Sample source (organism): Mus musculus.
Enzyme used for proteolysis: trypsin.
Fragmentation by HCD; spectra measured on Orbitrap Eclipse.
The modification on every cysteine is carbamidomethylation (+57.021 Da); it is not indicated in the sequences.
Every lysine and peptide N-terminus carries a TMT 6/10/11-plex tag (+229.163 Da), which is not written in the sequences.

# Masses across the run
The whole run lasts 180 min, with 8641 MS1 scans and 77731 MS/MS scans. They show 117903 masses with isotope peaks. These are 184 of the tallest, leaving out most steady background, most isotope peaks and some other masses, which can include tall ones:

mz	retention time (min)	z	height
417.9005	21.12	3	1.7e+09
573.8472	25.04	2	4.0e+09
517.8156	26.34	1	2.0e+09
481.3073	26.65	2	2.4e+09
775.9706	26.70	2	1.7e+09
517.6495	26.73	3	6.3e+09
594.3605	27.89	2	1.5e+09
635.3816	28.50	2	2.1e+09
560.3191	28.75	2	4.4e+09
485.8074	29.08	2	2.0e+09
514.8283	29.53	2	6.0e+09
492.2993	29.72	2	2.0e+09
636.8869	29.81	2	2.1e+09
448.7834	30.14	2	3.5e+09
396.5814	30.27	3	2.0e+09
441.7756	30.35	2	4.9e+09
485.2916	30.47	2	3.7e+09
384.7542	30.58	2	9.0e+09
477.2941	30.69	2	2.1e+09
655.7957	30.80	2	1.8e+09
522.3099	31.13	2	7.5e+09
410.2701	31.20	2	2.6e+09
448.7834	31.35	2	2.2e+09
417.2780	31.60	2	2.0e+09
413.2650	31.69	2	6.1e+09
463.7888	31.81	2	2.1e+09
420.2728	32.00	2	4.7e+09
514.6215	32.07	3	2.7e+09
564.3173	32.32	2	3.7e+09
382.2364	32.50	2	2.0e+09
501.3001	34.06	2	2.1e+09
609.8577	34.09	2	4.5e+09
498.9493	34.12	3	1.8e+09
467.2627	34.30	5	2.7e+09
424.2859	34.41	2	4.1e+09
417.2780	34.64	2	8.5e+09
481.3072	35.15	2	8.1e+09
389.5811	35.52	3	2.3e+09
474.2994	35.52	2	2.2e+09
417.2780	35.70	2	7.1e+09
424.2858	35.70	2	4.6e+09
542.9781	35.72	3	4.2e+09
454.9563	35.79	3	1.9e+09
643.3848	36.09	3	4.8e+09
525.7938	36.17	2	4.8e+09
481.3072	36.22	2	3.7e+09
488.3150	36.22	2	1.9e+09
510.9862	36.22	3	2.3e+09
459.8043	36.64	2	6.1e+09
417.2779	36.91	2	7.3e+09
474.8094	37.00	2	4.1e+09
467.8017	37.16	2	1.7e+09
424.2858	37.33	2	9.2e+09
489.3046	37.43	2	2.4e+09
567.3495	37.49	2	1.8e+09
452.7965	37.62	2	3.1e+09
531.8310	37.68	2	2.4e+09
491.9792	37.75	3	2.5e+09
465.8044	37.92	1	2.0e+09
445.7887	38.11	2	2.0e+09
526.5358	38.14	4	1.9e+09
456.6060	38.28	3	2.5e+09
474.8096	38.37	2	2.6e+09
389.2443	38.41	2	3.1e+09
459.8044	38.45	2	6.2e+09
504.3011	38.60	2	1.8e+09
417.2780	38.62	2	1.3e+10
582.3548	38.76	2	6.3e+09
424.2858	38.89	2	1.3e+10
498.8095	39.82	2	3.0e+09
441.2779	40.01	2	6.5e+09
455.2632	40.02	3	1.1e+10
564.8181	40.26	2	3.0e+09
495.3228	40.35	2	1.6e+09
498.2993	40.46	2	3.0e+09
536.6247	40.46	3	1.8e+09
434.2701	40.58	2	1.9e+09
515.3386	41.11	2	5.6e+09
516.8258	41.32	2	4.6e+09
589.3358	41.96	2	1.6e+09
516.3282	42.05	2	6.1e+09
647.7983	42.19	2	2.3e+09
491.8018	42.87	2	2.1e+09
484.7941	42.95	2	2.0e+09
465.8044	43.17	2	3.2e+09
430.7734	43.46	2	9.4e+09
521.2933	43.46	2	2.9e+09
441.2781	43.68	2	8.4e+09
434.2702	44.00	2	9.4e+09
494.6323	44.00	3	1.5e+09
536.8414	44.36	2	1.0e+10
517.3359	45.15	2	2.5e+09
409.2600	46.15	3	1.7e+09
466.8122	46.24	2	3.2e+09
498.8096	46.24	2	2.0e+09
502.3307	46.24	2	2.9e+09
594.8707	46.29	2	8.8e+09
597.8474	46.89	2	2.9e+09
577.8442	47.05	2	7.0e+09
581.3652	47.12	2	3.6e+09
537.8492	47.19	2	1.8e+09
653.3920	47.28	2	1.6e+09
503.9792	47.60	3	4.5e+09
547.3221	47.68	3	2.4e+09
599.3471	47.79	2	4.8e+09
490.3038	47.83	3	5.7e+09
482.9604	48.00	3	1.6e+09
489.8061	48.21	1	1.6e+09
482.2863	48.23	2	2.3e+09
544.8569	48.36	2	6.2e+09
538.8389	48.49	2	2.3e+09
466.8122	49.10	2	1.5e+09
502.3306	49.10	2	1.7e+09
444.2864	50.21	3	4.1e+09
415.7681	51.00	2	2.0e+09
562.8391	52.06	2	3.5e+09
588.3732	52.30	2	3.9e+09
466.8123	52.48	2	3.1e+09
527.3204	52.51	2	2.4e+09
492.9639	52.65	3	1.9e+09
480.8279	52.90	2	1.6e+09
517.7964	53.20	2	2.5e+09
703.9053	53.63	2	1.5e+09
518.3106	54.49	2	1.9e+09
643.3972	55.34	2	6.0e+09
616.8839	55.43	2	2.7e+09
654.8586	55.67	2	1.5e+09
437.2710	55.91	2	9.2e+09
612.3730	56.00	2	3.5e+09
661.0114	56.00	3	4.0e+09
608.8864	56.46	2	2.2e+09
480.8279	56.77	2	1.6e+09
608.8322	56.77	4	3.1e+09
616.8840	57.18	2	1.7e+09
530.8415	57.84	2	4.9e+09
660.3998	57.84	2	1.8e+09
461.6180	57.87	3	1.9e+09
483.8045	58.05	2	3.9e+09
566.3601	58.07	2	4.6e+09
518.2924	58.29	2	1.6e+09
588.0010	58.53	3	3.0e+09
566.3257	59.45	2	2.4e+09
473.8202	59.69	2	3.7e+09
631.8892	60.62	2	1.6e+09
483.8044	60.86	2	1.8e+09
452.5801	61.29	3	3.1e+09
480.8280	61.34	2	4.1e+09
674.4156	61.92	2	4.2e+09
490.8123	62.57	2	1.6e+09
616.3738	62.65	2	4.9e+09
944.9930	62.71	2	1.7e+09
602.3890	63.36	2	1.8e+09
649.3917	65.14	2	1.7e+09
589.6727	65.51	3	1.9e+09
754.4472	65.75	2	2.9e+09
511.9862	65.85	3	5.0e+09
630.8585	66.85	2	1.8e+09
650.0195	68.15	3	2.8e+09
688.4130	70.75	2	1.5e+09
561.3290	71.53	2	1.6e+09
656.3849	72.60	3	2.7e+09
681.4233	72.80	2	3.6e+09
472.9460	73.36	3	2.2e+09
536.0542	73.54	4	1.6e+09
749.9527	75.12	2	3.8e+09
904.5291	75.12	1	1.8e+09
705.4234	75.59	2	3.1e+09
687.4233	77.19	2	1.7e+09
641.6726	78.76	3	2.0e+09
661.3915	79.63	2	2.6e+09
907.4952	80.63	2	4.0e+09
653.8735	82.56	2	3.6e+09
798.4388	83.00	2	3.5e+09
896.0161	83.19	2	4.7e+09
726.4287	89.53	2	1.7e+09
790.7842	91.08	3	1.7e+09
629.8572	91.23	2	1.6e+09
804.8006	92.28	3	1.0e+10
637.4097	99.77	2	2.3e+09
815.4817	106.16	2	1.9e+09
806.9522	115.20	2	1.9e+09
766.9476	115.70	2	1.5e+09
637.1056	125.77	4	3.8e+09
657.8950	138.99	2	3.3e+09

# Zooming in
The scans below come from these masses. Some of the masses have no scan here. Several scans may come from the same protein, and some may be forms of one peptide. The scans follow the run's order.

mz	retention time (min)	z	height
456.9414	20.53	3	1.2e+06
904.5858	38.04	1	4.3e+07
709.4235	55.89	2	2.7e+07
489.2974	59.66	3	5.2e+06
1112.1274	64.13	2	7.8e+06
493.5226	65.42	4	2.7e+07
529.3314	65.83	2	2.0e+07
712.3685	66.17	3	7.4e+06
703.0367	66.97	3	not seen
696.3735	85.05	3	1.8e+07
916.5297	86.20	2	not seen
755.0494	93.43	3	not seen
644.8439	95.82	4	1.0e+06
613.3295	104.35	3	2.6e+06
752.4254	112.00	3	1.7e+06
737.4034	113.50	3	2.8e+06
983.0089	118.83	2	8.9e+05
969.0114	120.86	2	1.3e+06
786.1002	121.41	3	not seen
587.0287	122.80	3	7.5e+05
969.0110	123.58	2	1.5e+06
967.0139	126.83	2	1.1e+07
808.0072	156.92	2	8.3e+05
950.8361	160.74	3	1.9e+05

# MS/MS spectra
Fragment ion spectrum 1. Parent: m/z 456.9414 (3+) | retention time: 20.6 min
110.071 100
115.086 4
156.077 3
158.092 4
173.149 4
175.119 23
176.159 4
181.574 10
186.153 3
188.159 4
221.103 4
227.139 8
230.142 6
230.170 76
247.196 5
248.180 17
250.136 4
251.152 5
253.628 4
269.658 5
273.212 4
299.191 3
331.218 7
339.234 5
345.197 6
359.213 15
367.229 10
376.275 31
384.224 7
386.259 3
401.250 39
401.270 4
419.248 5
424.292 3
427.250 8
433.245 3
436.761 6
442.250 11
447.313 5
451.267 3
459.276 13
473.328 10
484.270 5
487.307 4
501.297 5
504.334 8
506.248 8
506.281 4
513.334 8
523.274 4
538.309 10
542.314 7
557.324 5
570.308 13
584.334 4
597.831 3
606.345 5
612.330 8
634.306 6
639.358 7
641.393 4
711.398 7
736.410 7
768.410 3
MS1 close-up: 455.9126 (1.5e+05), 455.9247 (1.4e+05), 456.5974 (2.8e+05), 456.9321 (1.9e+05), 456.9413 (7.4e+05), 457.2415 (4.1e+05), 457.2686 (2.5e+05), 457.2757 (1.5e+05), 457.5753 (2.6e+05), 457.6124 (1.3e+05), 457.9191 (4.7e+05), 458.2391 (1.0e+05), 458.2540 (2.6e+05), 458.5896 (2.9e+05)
Likeliest peptide: DRQVHQK
Posterior probability: 60%
Protein: A-kinase anchor protein 9 (Akap9, Q70FJ1), if the peptide is right
Explained peaks:
110.071	imm H
230.170	whole tag
376.275	y1
612.330	b3-NH3
504.334	y2
711.398	b4-NH3
345.197	b1
484.270	b2-NH3
501.297	b2
251.152	b2 2+
487.307	y2-NH3
641.393	y3
433.245	b5 2+
451.267	parent-NH3 3+

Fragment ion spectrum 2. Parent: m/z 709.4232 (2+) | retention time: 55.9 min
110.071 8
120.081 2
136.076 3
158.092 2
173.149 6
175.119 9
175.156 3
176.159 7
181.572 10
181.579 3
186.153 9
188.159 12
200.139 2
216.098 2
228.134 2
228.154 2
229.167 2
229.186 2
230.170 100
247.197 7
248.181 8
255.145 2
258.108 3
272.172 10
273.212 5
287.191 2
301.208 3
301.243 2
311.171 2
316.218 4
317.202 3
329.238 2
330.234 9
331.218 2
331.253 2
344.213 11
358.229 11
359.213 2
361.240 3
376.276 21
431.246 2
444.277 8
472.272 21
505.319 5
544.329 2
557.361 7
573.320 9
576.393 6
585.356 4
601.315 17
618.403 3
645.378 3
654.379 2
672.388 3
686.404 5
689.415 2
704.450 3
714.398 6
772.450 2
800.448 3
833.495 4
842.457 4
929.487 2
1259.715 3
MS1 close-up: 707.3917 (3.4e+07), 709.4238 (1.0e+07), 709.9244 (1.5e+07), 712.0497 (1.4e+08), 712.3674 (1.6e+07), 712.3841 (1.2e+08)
Likeliest peptide: NQEIQSLK
Posterior probability: 99%
Protein: A-kinase anchor protein 9 (Akap9, Q70FJ1)
Explained peaks:
230.170	whole tag
472.272	b2
376.276	y1
601.315	b3
344.213	b1
573.320	a3
444.277	a2
714.398	b4
576.393	y3
686.404	a4
842.457	b5
316.218	a1
704.450	y4
929.487	b6

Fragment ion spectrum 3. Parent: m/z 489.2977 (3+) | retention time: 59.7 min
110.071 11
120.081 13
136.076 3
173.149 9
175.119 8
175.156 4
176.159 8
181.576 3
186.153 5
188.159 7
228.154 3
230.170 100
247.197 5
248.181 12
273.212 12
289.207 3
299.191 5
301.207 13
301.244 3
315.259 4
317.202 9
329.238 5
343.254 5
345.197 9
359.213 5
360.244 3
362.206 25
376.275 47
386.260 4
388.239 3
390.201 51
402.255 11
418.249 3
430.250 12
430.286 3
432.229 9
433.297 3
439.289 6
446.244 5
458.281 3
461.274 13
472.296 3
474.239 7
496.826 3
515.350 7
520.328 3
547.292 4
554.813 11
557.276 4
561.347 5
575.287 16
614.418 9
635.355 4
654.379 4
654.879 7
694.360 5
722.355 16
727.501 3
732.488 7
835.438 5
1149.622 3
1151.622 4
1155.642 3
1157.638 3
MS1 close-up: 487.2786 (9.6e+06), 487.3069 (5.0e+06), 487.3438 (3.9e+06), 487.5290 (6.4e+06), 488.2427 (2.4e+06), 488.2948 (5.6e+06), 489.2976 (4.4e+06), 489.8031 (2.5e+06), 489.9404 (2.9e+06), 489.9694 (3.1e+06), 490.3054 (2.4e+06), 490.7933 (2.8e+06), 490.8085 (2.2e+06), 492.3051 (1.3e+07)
Likeliest peptide: DETFIVRK
Posterior probability: 95%
Protein: A-kinase anchor protein 9 (Akap9, Q70FJ1)
Explained peaks:
230.170	whole tag
376.275	y1
362.206	int. TFI
575.287	b3
722.355	b4
120.081	imm F
461.274	int. TFIV
345.197	b1
317.202	a1
614.418	y3-NH3
474.239	b2
515.350	y2-NH3
446.244	a2
694.360	a4
561.347	y7 2+
835.438	b5
557.276	b3-H2O
547.292	a3
496.826	y6 2+
727.501	y4-NH3

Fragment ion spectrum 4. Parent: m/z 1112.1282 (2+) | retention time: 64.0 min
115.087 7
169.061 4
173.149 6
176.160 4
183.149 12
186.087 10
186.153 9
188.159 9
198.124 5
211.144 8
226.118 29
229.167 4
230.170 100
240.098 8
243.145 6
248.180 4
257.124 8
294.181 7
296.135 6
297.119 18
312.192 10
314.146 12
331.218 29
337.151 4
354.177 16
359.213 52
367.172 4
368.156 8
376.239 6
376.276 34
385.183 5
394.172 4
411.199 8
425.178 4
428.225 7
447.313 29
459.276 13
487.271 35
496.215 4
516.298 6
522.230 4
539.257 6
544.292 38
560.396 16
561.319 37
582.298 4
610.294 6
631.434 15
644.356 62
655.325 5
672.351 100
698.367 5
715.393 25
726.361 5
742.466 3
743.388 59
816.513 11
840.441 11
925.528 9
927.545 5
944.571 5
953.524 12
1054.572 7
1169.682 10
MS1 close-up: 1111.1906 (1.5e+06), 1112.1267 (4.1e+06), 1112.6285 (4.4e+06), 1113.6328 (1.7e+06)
Likeliest peptide: EQGQAPITPQQGQALAK
Posterior probability: 99%
Protein: Rho-related GTP-binding protein RhoG (Rhog, P84096)
Explained peaks:
672.351	b4
230.170	whole tag
644.356	a4
743.388	b5
359.213	b1
544.292	b3
487.271	b2
376.276	y1
226.118	int. PQ
447.313	y2
331.218	a1
715.393	a5
560.396	y3
354.177	int. PQQ
631.434	y4
459.276	a2
314.146	int. QGQ
953.524	b7
183.149	int. PI-CO
816.513	y6
840.441	b6
1169.682	y9
312.192	int. PIT
186.087	int. QG
925.528	a7
257.124	int. QQ
211.144	int. PI
411.199	int. PQQG
1054.572	b8
294.181	int. PIT-H2O
610.294	int. PQQGQA
516.298	a3
539.257	int. PQQGQ
655.325	b4-NH3
726.361	b5-NH3
944.571	y7
198.124	int. PQ-CO
385.183	int. QGQA
927.545	y7-NH3
742.466	y5-NH3

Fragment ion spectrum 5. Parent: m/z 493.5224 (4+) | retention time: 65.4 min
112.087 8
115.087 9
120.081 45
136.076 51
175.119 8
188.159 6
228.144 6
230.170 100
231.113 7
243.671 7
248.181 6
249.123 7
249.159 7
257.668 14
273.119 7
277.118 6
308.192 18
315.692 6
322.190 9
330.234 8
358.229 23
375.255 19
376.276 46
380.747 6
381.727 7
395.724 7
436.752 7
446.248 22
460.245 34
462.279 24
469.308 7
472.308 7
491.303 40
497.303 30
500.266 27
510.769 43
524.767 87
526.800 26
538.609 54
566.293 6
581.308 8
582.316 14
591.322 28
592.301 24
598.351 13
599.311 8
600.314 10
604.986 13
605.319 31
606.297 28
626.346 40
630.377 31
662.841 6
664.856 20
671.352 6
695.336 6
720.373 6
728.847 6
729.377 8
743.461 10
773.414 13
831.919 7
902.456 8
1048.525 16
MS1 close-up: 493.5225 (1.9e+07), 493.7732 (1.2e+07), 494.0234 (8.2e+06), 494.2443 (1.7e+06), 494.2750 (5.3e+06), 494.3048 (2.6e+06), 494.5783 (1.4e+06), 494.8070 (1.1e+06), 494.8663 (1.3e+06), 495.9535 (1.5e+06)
Likeliest peptide: QREFEEYIRDK
Posterior probability: 99%
Protein: Transcription elongation regulator 1 (Tcerg1, Q8CGF7)
Explained peaks:
230.170	whole tag
524.767	b6 2+
136.076	imm Y
376.276	y1
120.081	imm F
491.303	y2
626.346	b3-NH3
460.245	b5 2+
630.377	y3-NH3
497.303	b2-NH3
606.297	b7 2+
591.322	y7 2+
526.800	y6 2+
462.279	y5 2+
358.229	b1
664.856	y8 2+
1048.525	b6
582.316	y7-H2O 2+
257.668	b2 2+
773.414	b4-NH3
743.461	y4-NH3
322.190	b3 2+
112.087	imm R-NH3
729.377	y9 2+
330.234	a1
902.456	b5-NH3
249.123	int. EF-CO
395.724	b4 2+
277.118	int. EF
380.747	y4 2+
720.373	y9-H2O 2+
662.841	b8 2+
315.692	y3-NH3 2+

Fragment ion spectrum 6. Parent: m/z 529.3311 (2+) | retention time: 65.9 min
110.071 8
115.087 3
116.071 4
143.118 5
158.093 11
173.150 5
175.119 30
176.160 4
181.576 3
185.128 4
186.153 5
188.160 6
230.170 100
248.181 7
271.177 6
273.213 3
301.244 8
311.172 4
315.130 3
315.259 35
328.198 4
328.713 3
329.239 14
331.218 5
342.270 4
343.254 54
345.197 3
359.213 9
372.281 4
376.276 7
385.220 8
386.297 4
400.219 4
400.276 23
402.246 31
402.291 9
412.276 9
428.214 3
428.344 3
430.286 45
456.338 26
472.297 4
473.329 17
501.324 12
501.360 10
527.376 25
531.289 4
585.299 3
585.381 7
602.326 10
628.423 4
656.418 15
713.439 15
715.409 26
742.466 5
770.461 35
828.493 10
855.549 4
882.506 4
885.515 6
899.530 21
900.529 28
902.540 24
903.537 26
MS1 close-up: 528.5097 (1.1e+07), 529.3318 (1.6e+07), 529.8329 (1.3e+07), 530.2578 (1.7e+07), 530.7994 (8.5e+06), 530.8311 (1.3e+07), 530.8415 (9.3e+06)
Likeliest peptide: ILAEGGIR
Posterior probability: 99%
Protein: Mitochondrial uncoupling protein 4 (Slc25a27, Q9D6D0)
Explained peaks:
230.170	whole tag
343.254	b1
770.461	b6
315.259	a1
402.246	y4
175.119	y1
715.409	y7
456.338	b2
527.376	b3
713.439	b5
656.418	b4
158.093	y1-NH3
602.326	y6
385.220	y4-NH3
271.177	y2-NH3
742.466	a6
628.423	a4
531.289	y5
328.198	y3-NH3
185.128	int. LA
585.299	y6-NH3
428.344	a2
315.130	int. AEGG

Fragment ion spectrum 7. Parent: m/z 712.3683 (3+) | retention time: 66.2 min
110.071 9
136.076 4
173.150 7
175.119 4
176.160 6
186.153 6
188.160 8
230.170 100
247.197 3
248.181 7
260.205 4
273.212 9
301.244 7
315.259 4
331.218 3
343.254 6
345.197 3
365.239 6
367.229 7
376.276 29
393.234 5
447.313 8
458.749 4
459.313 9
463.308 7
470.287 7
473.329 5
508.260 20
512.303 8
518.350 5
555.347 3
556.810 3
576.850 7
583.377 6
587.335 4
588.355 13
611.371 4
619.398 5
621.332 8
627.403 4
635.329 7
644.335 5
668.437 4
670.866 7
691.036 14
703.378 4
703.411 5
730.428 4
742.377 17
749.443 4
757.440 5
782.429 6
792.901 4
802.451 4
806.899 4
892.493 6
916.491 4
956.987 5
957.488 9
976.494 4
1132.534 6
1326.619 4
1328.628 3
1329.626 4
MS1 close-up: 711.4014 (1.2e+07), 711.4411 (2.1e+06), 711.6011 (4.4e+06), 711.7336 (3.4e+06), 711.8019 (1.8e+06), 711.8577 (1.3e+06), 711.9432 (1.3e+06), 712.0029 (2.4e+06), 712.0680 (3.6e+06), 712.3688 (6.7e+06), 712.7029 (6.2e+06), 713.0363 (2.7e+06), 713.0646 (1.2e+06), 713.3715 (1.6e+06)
Likeliest peptide: YDGKW[Dioxidation]EVDEM[Oxidation]K
Posterior probability: 85%
Protein: Calnexin (Canx, P35564)
Explained peaks:
230.170	whole tag
376.276	y1
508.260	b2
742.377	b8 2+
691.036	parent-CH4SO 3+
588.355	y3-CH4SO
459.313	y2-CH4SO
635.329	b6 2+
365.239	a1
393.234	b1
802.451	y5-CH4SO
806.899	b9 2+
136.076	imm Y
703.378	y4-CH4SO

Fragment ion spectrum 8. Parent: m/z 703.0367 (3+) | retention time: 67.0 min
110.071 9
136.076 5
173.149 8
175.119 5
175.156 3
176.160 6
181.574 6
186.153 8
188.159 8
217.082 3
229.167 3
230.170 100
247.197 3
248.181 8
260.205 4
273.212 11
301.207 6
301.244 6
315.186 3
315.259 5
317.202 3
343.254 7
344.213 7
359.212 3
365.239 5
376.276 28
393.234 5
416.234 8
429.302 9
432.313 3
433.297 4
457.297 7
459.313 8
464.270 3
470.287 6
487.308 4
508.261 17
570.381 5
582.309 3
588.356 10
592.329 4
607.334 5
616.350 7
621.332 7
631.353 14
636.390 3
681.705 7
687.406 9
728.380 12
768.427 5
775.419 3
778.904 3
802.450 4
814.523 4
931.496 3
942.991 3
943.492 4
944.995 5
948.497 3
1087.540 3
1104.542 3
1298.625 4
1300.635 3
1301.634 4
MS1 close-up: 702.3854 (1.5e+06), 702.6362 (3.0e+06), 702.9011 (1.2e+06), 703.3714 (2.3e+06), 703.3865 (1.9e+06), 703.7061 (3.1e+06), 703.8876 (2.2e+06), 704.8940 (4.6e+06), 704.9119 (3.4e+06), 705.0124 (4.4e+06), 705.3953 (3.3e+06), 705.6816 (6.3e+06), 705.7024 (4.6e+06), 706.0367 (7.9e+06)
Compared with scan 7, the neutral mass is about 27.99 Da lighter. Shared peaks include that scan's b1, b2 and y1. Shifted by that mass, divided by the ion's charge: scan 7's b6 2+ to 621.332, b8 2+ to 728.380.
Likeliest peptide: YDGKW[Trp->Kynurenin]EVDEM[Oxidation]K
Posterior probability: 85%
Protein: Calnexin (Canx, P35564)
Explained peaks:
230.170	whole tag
376.276	y1
508.261	b2
728.380	b8 2+
588.356	y3-CH4SO
459.313	y2-CH4SO
681.705	parent-CH4SO 3+
621.332	b6 2+
365.239	a1
136.076	imm Y
393.234	b1
802.450	y5-CH4SO
931.496	y6-CH4SO

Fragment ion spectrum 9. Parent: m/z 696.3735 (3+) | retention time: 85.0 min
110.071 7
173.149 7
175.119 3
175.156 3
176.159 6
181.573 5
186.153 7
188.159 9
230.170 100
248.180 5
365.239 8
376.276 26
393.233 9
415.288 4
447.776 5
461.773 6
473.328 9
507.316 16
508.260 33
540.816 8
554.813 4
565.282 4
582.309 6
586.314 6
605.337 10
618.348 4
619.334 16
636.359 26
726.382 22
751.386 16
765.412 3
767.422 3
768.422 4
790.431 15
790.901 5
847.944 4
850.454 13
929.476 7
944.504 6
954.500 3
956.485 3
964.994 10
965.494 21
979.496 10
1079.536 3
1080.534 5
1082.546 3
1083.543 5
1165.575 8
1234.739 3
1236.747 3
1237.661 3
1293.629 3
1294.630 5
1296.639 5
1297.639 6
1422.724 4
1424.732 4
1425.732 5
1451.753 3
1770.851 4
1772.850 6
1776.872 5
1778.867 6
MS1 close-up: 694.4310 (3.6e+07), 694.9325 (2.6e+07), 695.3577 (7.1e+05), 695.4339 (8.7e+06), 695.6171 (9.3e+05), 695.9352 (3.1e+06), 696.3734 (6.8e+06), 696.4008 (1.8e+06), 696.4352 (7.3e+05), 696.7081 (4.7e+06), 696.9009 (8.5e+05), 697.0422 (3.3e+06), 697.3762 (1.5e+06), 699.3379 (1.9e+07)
Against scan 8, this peptide measures about 19.99 Da lighter. Recurring here: scan 8's b1, b2 and y1.
Likeliest peptide: YDGKWEVDEMK
Posterior probability: 99%
Protein: Calnexin (Canx, P35564)
Explained peaks:
230.170	whole tag
508.260	b2
376.276	y1
636.359	y3
726.382	b8 2+
619.334	b6 2+
507.316	y2
751.386	y4
790.431	y9 2+
850.454	y5
979.496	y6
393.233	b1
1165.575	y7
365.239	a1
461.773	b4 2+
790.901	b9 2+
618.348	y3-H2O
847.944	y10 2+
415.288	int. GK
554.813	b5 2+
565.282	b3
1237.661	b6
1451.753	b8

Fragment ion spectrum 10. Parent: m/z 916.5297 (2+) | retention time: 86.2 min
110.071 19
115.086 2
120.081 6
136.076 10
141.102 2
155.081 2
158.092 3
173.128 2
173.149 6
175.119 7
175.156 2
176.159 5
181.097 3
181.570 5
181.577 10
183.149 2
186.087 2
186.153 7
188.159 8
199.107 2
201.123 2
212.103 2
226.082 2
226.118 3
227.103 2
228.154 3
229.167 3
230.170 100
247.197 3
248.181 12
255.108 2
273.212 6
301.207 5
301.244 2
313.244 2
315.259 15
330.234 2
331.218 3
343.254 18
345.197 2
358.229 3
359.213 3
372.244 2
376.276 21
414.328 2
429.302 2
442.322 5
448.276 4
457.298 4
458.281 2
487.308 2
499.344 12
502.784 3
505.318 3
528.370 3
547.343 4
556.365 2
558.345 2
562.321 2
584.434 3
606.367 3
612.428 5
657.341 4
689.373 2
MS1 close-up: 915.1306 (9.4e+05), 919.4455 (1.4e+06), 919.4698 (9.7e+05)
Likeliest peptide: LVGIVGGNASETEK
Posterior probability: 99%
Protein: A-kinase anchor protein 9 (Akap9, Q70FJ1)
Explained peaks:
230.170	whole tag
376.276	y1
343.254	b1
315.259	a1
499.344	b3
442.322	b2
612.428	b4
584.434	a4
606.367	y3
505.318	y2
414.328	a2
487.308	y2-H2O

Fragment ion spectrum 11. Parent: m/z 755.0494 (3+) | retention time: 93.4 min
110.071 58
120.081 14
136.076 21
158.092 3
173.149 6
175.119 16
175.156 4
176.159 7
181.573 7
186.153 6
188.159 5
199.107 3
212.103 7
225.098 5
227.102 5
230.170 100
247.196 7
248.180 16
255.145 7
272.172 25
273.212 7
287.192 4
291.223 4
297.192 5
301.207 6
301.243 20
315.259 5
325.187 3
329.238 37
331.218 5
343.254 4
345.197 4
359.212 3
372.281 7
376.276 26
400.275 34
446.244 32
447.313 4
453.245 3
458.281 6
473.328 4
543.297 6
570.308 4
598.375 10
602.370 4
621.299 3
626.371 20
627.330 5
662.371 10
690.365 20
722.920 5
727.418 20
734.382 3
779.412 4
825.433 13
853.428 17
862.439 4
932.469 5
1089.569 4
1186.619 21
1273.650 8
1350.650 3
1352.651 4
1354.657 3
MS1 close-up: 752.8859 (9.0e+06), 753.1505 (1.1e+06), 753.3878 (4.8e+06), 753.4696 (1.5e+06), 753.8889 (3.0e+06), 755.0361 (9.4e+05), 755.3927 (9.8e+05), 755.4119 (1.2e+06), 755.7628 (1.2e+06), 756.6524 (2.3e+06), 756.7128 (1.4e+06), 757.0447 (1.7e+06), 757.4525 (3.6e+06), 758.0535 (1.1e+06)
Likeliest peptide: TDPFYHSPGGLQLYGEPR
Posterior probability: 99%
Protein: a variant or close relative of A-kinase anchor protein 9 (Akap9, Q70FJ1)
Explained peaks:
230.170	whole tag
110.071	imm H
446.244	b2
272.172	y2
136.076	imm Y
1186.619	y11
690.365	b4
853.428	b5
175.119	y1
120.081	imm F
825.433	a5
662.371	a4
1273.650	y12
212.103	int. PGG
255.145	y2-NH3
543.297	b3
331.218	b1
862.439	y7
1089.569	y10
158.092	y1-NH3
453.245	int. PGGLQ
325.187	int. PGGL
621.299	y5
734.382	y6

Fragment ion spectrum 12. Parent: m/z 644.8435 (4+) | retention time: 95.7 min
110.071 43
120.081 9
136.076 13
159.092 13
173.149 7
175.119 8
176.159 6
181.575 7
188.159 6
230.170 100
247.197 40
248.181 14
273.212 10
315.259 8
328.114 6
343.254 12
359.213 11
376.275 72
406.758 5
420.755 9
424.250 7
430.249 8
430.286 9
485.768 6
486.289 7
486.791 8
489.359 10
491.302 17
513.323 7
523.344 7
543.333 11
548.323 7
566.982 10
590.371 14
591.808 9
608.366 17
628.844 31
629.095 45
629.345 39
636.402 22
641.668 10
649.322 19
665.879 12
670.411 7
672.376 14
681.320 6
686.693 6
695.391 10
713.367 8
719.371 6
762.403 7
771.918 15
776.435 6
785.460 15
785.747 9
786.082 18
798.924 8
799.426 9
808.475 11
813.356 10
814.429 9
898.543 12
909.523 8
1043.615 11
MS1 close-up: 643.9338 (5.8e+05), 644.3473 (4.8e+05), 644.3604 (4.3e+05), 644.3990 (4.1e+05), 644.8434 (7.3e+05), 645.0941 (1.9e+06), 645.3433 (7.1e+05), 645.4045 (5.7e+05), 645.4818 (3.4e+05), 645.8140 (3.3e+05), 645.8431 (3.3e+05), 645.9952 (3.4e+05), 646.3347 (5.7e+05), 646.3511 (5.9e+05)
Likeliest peptide: LSM[Oxidation]WDRPDDLIGRADVDK
Posterior probability: 99%
Protein: Transcription elongation regulator 1 (Tcerg1, Q8CGF7)
Explained peaks:
230.170	whole tag
376.275	y1
629.095	parent-CH4SO 4+ M+1
629.345	parent-CH4SO 4+ M+2
628.844	parent-CH4SO 4+
491.302	y2
608.366	y9 2+
771.918	y12 2+
590.371	y3
159.092	imm W
343.254	b1
665.879	y10 2+
566.982	y13 3+
814.429	b5-CH4SO
430.286	b2
315.259	a1
513.323	b3-CH4SO
328.114	int. PDD
681.320	b9 2+
776.435	y5

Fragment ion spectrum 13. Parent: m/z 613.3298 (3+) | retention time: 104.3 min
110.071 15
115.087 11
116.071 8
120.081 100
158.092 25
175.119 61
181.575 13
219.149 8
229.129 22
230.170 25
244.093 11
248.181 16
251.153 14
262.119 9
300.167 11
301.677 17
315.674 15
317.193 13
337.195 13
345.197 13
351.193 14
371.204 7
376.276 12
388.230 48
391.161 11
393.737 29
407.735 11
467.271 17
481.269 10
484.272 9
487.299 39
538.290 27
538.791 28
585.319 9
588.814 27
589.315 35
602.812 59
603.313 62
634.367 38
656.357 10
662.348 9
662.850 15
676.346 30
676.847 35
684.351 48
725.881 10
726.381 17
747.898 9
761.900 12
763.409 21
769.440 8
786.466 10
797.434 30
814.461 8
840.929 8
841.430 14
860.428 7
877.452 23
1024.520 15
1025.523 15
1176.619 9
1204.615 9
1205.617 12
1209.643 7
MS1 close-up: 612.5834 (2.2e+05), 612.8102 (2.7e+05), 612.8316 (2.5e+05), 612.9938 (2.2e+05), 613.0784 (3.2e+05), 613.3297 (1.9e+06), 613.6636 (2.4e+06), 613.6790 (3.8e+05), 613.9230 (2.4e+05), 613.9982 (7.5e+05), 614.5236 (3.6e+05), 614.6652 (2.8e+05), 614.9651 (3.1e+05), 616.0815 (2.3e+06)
Likeliest peptide: DREALFNEFVAAAR
Posterior probability: 99%
Protein: Transcription elongation regulator 1 (Tcerg1, Q8CGF7)
Explained peaks:
120.081	imm F
603.313	b8 2+ M+1
175.119	y1
602.812	b8 2+
388.230	y4
684.351	b4-NH3
487.299	y5
634.367	y6
676.847	b9 2+ M+1
676.346	b9 2+
797.434	b5-NH3
538.791	b7 2+ M+1
538.290	b7 2+
158.092	y1-NH3
230.170	whole tag
877.452	y8
229.129	y2-NH3
763.409	y7
726.381	b10 2+ M+1
1025.523	y9 M+1
1024.520	y9
315.674	b3 2+
351.193	b4 2+
251.153	b2 2+
345.197	b1
317.193	y3
1205.617	b8 M+1
391.161	int. FNE
300.167	y3-NH3
407.735	b5 2+
244.093	int. NE
481.269	b6 2+
725.881	b10 2+
786.466	a5
1204.615	b8
1176.619	a8
262.119	int. FN
484.272	b2-NH3
814.461	b5
371.204	y4-NH3
860.428	y8-NH3

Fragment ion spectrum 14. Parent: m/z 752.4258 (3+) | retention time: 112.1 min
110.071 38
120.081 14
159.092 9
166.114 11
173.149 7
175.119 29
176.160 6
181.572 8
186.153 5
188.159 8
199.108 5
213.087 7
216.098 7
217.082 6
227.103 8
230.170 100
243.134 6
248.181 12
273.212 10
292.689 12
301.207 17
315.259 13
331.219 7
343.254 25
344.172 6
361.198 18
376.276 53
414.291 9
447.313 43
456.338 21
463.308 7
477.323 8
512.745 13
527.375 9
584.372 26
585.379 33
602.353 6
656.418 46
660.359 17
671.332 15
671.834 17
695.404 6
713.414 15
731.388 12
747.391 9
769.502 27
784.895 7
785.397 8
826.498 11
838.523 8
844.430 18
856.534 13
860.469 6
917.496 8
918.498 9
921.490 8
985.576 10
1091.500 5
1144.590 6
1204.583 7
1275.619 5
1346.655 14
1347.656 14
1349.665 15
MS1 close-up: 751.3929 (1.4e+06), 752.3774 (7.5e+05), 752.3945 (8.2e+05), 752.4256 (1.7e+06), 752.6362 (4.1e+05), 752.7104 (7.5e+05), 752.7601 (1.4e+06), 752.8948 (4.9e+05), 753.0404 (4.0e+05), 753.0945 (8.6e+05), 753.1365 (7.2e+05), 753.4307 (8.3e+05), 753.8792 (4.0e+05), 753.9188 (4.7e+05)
Likeliest peptide: LLEAISETNTQLEHAK
Posterior probability: 99%
Protein: A-kinase anchor protein 9 (Akap9, Q70FJ1)
Explained peaks:
230.170	whole tag
376.276	y1
656.418	b4
447.313	y2
110.071	imm H
585.379	b3
769.502	b5
584.372	y3
343.254	b1
456.338	b2
713.414	y4
856.534	b6
315.259	a1
292.689	y3 2+
826.498	y5
985.576	b7
838.523	b6-H2O
216.098	int. TN
217.082	int. SE
243.134	int. LE
695.404	y4-H2O

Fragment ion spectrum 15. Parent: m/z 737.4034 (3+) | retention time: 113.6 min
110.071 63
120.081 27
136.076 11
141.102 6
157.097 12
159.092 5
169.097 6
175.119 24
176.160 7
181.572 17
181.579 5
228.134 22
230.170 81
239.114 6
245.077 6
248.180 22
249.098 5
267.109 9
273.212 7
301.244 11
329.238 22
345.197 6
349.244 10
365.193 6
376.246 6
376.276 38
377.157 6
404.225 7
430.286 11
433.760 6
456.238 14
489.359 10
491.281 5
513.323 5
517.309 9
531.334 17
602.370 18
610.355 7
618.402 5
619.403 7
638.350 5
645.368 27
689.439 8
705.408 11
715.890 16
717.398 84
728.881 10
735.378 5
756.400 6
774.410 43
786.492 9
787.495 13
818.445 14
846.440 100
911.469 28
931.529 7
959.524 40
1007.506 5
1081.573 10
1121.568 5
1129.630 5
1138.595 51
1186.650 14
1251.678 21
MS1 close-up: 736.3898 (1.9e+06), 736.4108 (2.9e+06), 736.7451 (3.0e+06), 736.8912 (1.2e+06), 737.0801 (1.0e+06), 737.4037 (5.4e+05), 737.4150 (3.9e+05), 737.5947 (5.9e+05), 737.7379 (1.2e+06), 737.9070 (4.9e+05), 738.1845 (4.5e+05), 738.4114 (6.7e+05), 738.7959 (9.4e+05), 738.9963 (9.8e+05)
Likeliest peptide: VTTADELLGGLHEQLTQR
Posterior probability: 99%
Protein: A-kinase anchor protein 9 (Akap9, Q70FJ1)
Explained peaks:
846.440	b6
717.398	b5
230.170	whole tag
110.071	imm H
1138.595	y10
774.410	y6
959.524	b7
911.469	y7
645.368	y5
175.119	y1
329.238	b1
228.134	int. LGG
1251.678	y11
602.370	b4
531.334	b3
456.238	y7 2+
1186.650	b10
818.445	a6
430.286	b2
301.244	a1
1081.573	y9
267.109	int. HE
517.309	y4
404.225	y3
931.529	a7
756.400	y6-H2O
239.114	int. HE-CO
245.077	int. DE
365.193	int. GGLH
1129.630	b9
1121.568	y10-NH3
513.323	b3-H2O
249.098	int. HE-H2O

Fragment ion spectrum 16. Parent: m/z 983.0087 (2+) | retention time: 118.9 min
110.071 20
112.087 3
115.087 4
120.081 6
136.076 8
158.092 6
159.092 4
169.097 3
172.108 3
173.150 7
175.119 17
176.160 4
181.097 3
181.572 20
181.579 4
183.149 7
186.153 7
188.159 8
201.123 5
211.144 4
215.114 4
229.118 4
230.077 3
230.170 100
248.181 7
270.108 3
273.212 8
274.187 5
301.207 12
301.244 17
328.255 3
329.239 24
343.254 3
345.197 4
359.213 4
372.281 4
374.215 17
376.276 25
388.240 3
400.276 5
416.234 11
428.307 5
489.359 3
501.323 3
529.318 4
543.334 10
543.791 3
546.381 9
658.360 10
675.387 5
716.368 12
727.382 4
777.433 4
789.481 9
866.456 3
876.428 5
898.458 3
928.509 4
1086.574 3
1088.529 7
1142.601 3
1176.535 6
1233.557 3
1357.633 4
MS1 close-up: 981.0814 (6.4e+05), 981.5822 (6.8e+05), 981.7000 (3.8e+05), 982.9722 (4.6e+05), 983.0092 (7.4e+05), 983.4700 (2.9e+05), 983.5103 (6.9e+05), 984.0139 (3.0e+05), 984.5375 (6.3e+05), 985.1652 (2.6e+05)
Likeliest peptide: VVDDW[Dioxidation]ANDGWGLK
Posterior probability: 90%
Protein: Calnexin (Canx, P35564)
Explained peaks:
230.170	whole tag
376.276	y1
329.239	b1
301.244	a1
543.334	b3
658.360	b4
546.381	y3
789.481	y5
1176.535	b8
428.307	b2
876.428	b5
159.092	imm W
1233.557	b9
489.359	y2

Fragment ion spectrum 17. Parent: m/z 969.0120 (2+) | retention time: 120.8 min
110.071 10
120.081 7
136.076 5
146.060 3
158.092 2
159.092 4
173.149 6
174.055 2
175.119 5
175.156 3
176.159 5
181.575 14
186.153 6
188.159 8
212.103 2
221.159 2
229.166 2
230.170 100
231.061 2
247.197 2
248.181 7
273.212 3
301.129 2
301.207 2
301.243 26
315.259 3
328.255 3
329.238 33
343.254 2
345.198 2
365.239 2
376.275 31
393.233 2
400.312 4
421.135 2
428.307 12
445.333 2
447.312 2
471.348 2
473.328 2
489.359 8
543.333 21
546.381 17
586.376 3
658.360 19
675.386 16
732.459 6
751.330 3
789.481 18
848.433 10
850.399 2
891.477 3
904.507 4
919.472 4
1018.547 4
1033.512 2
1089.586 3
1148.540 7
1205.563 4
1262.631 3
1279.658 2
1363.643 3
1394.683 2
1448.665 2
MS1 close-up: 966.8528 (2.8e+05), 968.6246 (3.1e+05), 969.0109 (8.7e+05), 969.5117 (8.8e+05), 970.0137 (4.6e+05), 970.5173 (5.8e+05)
Compared with scan 16, this peptide measures about 27.99 Da lighter. The peaks in common include scan 16's b1, b2, b3, b4, y1, y2, y3 and y5. Moved by the same mass: scan 16's b5 to 848.433, b8 to 1148.540, b9 to 1205.563.
Likeliest peptide: VVDDW[Trp->Kynurenin]ANDGWGLK
Posterior probability: 90%
Protein: Calnexin (Canx, P35564)
Explained peaks:
230.170	whole tag
329.238	b1
376.275	y1
301.243	a1
543.333	b3
658.360	b4
789.481	y5
546.381	y3
428.307	b2
848.433	b5
489.359	y2
1148.540	b8
732.459	y4
1018.547	y7
904.507	y6
919.472	b6
159.092	imm W
1205.563	b9
400.312	a2
1089.586	y8
1262.631	y9-NH3
891.477	a6
1279.658	y9
1033.512	b7
1394.683	y10
1448.665	b11
231.061	int. DD
471.348	y2-H2O
301.129	int. GWG
421.135	int. DDW[Trp->Kynurenin]

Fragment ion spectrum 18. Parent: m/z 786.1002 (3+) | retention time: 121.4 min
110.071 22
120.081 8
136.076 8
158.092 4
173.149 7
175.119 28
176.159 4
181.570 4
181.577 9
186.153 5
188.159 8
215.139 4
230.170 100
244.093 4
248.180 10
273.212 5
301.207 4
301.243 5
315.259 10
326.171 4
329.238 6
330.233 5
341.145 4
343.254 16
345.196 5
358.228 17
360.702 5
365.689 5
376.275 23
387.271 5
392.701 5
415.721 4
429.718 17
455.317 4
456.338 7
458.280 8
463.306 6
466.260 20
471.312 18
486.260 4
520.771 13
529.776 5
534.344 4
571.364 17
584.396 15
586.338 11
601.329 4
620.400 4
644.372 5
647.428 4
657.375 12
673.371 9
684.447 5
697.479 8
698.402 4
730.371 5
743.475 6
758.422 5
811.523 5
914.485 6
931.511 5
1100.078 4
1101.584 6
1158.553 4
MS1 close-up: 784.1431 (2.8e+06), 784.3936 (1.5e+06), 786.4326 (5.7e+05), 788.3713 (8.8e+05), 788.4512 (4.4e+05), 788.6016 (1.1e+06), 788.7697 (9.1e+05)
Likeliest peptide: QLILNEQLEDMRQELVR
Posterior probability: 99%
Protein: A-kinase anchor protein 9 (Akap9, Q70FJ1)
Explained peaks:
230.170	whole tag
175.119	y1
466.260	y7 2+
471.312	b2
358.228	b1
584.396	b3
697.479	b4
914.485	y7-NH3
330.233	a1
387.271	y3
644.372	y5
931.511	y7
811.523	b5
1158.553	y9-NH3
158.092	y1-NH3

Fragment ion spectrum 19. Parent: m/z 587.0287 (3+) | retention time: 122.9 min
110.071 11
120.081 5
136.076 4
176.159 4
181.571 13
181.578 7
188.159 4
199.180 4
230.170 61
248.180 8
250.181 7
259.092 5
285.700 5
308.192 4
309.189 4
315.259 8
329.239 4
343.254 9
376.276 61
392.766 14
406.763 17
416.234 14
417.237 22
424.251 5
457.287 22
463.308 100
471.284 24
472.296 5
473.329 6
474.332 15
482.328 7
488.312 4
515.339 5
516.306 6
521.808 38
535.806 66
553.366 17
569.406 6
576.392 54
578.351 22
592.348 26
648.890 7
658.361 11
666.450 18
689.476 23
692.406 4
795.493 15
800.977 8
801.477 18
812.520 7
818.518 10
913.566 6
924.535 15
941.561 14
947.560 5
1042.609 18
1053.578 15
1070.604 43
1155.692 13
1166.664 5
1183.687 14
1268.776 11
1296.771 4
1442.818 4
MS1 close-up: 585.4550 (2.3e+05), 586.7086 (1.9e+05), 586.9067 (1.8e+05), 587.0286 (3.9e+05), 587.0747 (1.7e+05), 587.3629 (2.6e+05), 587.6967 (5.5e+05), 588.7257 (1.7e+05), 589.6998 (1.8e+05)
Likeliest peptide: LRALEEELLSK
Posterior probability: 99%
Protein: A-kinase anchor protein 9 (Akap9, Q70FJ1)
Explained peaks:
463.308	y2
535.806	b7 2+
376.276	y1
230.170	whole tag
576.392	y3
1070.604	b7
592.348	b8 2+
471.284	b6 2+
689.476	y4
1042.609	a7
666.450	b4-NH3
553.366	b3-NH3
406.763	b5 2+
1053.578	b7-NH3
795.493	b5-NH3
924.535	b6-NH3
941.561	b6
1183.687	b8
1155.692	a8
1268.776	a9
818.518	y5
343.254	b1
315.259	a1
812.520	b5
482.328	b2-NH3
648.890	b9 2+
250.181	b2 2+
913.566	a6
285.700	b3 2+
947.560	y6
1166.664	b8-NH3
259.092	int. EE
692.406	b10 2+
1296.771	b9

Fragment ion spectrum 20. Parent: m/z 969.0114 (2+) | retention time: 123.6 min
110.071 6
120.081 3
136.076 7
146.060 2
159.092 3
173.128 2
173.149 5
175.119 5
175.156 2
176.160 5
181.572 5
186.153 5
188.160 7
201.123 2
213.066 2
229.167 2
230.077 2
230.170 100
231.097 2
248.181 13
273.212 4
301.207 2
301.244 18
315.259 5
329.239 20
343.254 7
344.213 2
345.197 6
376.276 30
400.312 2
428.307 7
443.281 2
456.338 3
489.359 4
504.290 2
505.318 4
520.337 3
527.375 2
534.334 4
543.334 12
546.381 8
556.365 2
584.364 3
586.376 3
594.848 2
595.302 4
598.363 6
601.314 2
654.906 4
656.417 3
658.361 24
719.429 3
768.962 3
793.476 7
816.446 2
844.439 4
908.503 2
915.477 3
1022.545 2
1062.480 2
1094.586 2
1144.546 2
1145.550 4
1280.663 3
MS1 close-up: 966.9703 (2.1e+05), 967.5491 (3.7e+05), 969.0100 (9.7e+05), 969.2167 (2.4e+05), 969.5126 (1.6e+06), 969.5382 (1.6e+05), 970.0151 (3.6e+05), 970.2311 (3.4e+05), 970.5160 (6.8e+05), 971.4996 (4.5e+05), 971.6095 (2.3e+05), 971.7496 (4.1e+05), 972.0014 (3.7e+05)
The same precursor as scan 17, but 3 min later. A modification may sit on another residue here, which would move the fragments between the two sites. The peaks in common include that scan's b1, b2, b3, b4, y1, y2 and y3.
Likeliest peptide: VVDDWANDGW[Trp->Kynurenin]GLK
Posterior probability: 90%
Protein: Calnexin (Canx, P35564)
Explained peaks:
230.170	whole tag
376.276	y1
658.361	b4
329.239	b1
301.244	a1
543.334	b3
546.381	y3
428.307	b2
793.476	y5
489.359	y2
844.439	b5
719.429	y4-NH3
915.477	b6
159.092	imm W
1144.546	b8
816.446	a5
400.312	a2
1022.545	y7
908.503	y6

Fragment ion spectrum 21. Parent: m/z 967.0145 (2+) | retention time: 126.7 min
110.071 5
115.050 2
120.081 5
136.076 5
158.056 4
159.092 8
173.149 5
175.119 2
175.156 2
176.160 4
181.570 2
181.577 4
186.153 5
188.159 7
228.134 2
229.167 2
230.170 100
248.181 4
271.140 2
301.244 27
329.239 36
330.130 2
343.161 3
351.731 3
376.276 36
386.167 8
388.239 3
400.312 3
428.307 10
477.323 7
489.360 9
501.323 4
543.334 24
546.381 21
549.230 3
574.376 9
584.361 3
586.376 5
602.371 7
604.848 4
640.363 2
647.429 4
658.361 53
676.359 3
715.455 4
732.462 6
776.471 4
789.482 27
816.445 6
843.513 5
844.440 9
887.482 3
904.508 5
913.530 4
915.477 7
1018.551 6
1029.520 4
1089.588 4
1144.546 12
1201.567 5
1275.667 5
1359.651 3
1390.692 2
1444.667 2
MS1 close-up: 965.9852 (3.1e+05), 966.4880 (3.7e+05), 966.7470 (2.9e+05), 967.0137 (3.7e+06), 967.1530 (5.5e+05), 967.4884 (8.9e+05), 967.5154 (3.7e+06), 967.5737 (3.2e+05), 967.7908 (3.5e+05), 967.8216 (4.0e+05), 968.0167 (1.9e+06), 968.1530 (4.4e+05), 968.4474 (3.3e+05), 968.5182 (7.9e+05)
Compared with scan 20, this peptide measures about 3.99 Da lighter. Recurring here: scan 20's b3, b4, b5, b6, b8, y1, y2 and y3. Moved by the same mass: scan 20's y5 to 789.482, y6 to 904.508, y7 to 1018.551.
Likeliest peptide: VVDDWANDGWGLK
Posterior probability: 99%
Protein: Calnexin (Canx, P35564)
Explained peaks:
230.170	whole tag
658.361	b4
329.239	b1
376.276	y1
301.244	a1
789.482	y5
543.334	b3
546.381	y3
1144.546	b8
428.307	b2
844.440	b5
489.360	y2
159.092	imm W
915.477	b6
732.462	y4
1018.551	y7
816.445	a5
1275.667	y9
1201.567	b9
904.508	y6
1029.520	b7
1089.588	y8
400.312	a2
887.482	y6-NH3
330.130	int. VDD
1444.667	b11
1390.692	y10

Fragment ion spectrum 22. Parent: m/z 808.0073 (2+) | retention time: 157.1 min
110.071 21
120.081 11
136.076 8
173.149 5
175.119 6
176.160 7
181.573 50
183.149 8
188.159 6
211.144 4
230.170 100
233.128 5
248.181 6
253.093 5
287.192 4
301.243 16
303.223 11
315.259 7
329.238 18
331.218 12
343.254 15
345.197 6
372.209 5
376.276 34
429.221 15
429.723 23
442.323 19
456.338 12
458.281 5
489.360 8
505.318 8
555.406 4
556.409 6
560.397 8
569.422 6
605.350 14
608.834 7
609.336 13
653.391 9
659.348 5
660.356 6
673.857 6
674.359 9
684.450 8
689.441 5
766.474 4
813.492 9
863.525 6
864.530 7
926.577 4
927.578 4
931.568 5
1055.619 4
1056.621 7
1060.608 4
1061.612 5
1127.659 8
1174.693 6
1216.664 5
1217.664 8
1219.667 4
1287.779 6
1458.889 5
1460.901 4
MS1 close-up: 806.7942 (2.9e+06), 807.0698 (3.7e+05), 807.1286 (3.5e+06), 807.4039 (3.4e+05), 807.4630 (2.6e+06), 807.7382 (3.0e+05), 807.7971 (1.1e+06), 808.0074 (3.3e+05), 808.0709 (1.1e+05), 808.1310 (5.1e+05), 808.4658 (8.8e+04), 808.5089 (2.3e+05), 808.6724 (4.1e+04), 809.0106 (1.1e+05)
Likeliest peptide: VLLEELEALK
Posterior probability: 99%
Protein: A-kinase anchor protein 9 (Akap9, Q70FJ1)
Explained peaks:
230.170	whole tag
376.276	y1
442.323	b2
329.238	b1
301.243	a1
813.492	b5
489.360	y2
560.397	y3
684.450	b4
931.568	y6
689.441	y4
1061.612	y7 M+1
927.578	b6 M+1
1055.619	b7
926.577	b6
555.406	b3
1060.608	y7

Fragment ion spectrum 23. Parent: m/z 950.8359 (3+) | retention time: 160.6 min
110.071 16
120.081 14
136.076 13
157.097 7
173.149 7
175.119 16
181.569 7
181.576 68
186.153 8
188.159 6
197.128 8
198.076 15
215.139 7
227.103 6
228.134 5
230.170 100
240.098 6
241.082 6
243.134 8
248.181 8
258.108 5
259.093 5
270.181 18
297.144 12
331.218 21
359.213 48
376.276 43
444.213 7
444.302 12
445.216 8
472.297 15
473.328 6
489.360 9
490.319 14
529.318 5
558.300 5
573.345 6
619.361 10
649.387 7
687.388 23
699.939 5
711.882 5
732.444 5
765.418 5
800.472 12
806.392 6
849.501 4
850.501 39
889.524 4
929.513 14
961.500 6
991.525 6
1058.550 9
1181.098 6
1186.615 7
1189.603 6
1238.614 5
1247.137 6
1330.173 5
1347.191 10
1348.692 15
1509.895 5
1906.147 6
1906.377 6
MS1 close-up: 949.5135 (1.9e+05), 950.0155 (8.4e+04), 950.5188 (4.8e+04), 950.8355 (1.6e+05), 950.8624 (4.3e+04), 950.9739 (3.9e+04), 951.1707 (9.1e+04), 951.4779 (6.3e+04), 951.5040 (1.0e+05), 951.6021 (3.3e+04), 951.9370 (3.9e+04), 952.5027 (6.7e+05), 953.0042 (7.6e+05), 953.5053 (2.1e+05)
Likeliest peptide: EITNLEEQLEQFREELENK with an M+1 precursor
Posterior probability: 99%
Protein: A-kinase anchor protein 9 (Akap9, Q70FJ1)
Explained peaks:
230.170	whole tag
359.213	b1
376.276	y1
687.388	b4
331.218	a1
472.297	b2
120.081	imm F
929.513	b6
490.319	y2
800.472	b5
444.302	a2
619.361	y3
1058.550	b7
1186.615	b8
573.345	b3
1189.603	y17 2+
1181.098	y17-NH3 2+
732.444	y4

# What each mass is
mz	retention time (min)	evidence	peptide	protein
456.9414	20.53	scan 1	DRQVHQK (uncertain)	Akap9, if the peptide is right
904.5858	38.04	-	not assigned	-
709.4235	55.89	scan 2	NQEIQSLK	Akap9
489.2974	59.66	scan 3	DETFIVRK	Akap9
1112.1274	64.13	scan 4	EQGQAPITPQQGQALAK	Rhog
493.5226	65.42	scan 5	QREFEEYIRDK	Tcerg1
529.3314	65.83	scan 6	ILAEGGIR	Slc25a27
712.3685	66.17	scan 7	YDGKW[Dioxidation]EVDEM[Oxidation]K	Canx
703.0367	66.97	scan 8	YDGKW[Trp->Kynurenin]EVDEM[Oxidation]K	Canx
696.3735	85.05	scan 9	YDGKWEVDEMK	Canx
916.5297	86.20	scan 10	LVGIVGGNASETEK	Akap9
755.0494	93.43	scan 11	TDPFYHSPGGLQLYGEPR	a variant or close relative of Akap9
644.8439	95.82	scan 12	LSM[Oxidation]WDRPDDLIGRADVDK	Tcerg1
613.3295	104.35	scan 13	DREALFNEFVAAAR	Tcerg1
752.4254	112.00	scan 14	LLEAISETNTQLEHAK	Akap9
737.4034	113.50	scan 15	VTTADELLGGLHEQLTQR	Akap9
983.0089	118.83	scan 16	VVDDW[Dioxidation]ANDGWGLK	Canx
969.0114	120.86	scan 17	VVDDW[Trp->Kynurenin]ANDGWGLK	Canx
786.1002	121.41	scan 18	QLILNEQLEDMRQELVR	Akap9
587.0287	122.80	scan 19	LRALEEELLSK	Akap9
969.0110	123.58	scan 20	VVDDWANDGW[Trp->Kynurenin]GLK	Canx
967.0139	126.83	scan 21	VVDDWANDGWGLK	Canx
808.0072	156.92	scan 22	VLLEELEALK	Akap9
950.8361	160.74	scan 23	EITNLEEQLEQFREELENK with an M+1 precursor	Akap9

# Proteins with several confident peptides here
- Scans 2, 3, 10, 11, 14, 15, 18, 19, 22 and 23: 10 peptides of A-kinase anchor protein 9 (Akap9, Q70FJ1) or of its close relatives. Scan 1 may belong here too.
- Scans 5, 12 and 13: 3 peptides of Transcription elongation regulator 1 (Tcerg1, Q8CGF7). These scans cover residues 555-572, 770-783 and 1003-1013 of its 1100 residues.
- Scans 7, 8, 9, 16, 17, 20 and 21: 2 peptides of Calnexin (Canx, P35564). These scans cover residues 101-111 and 447-459 of its 591 residues.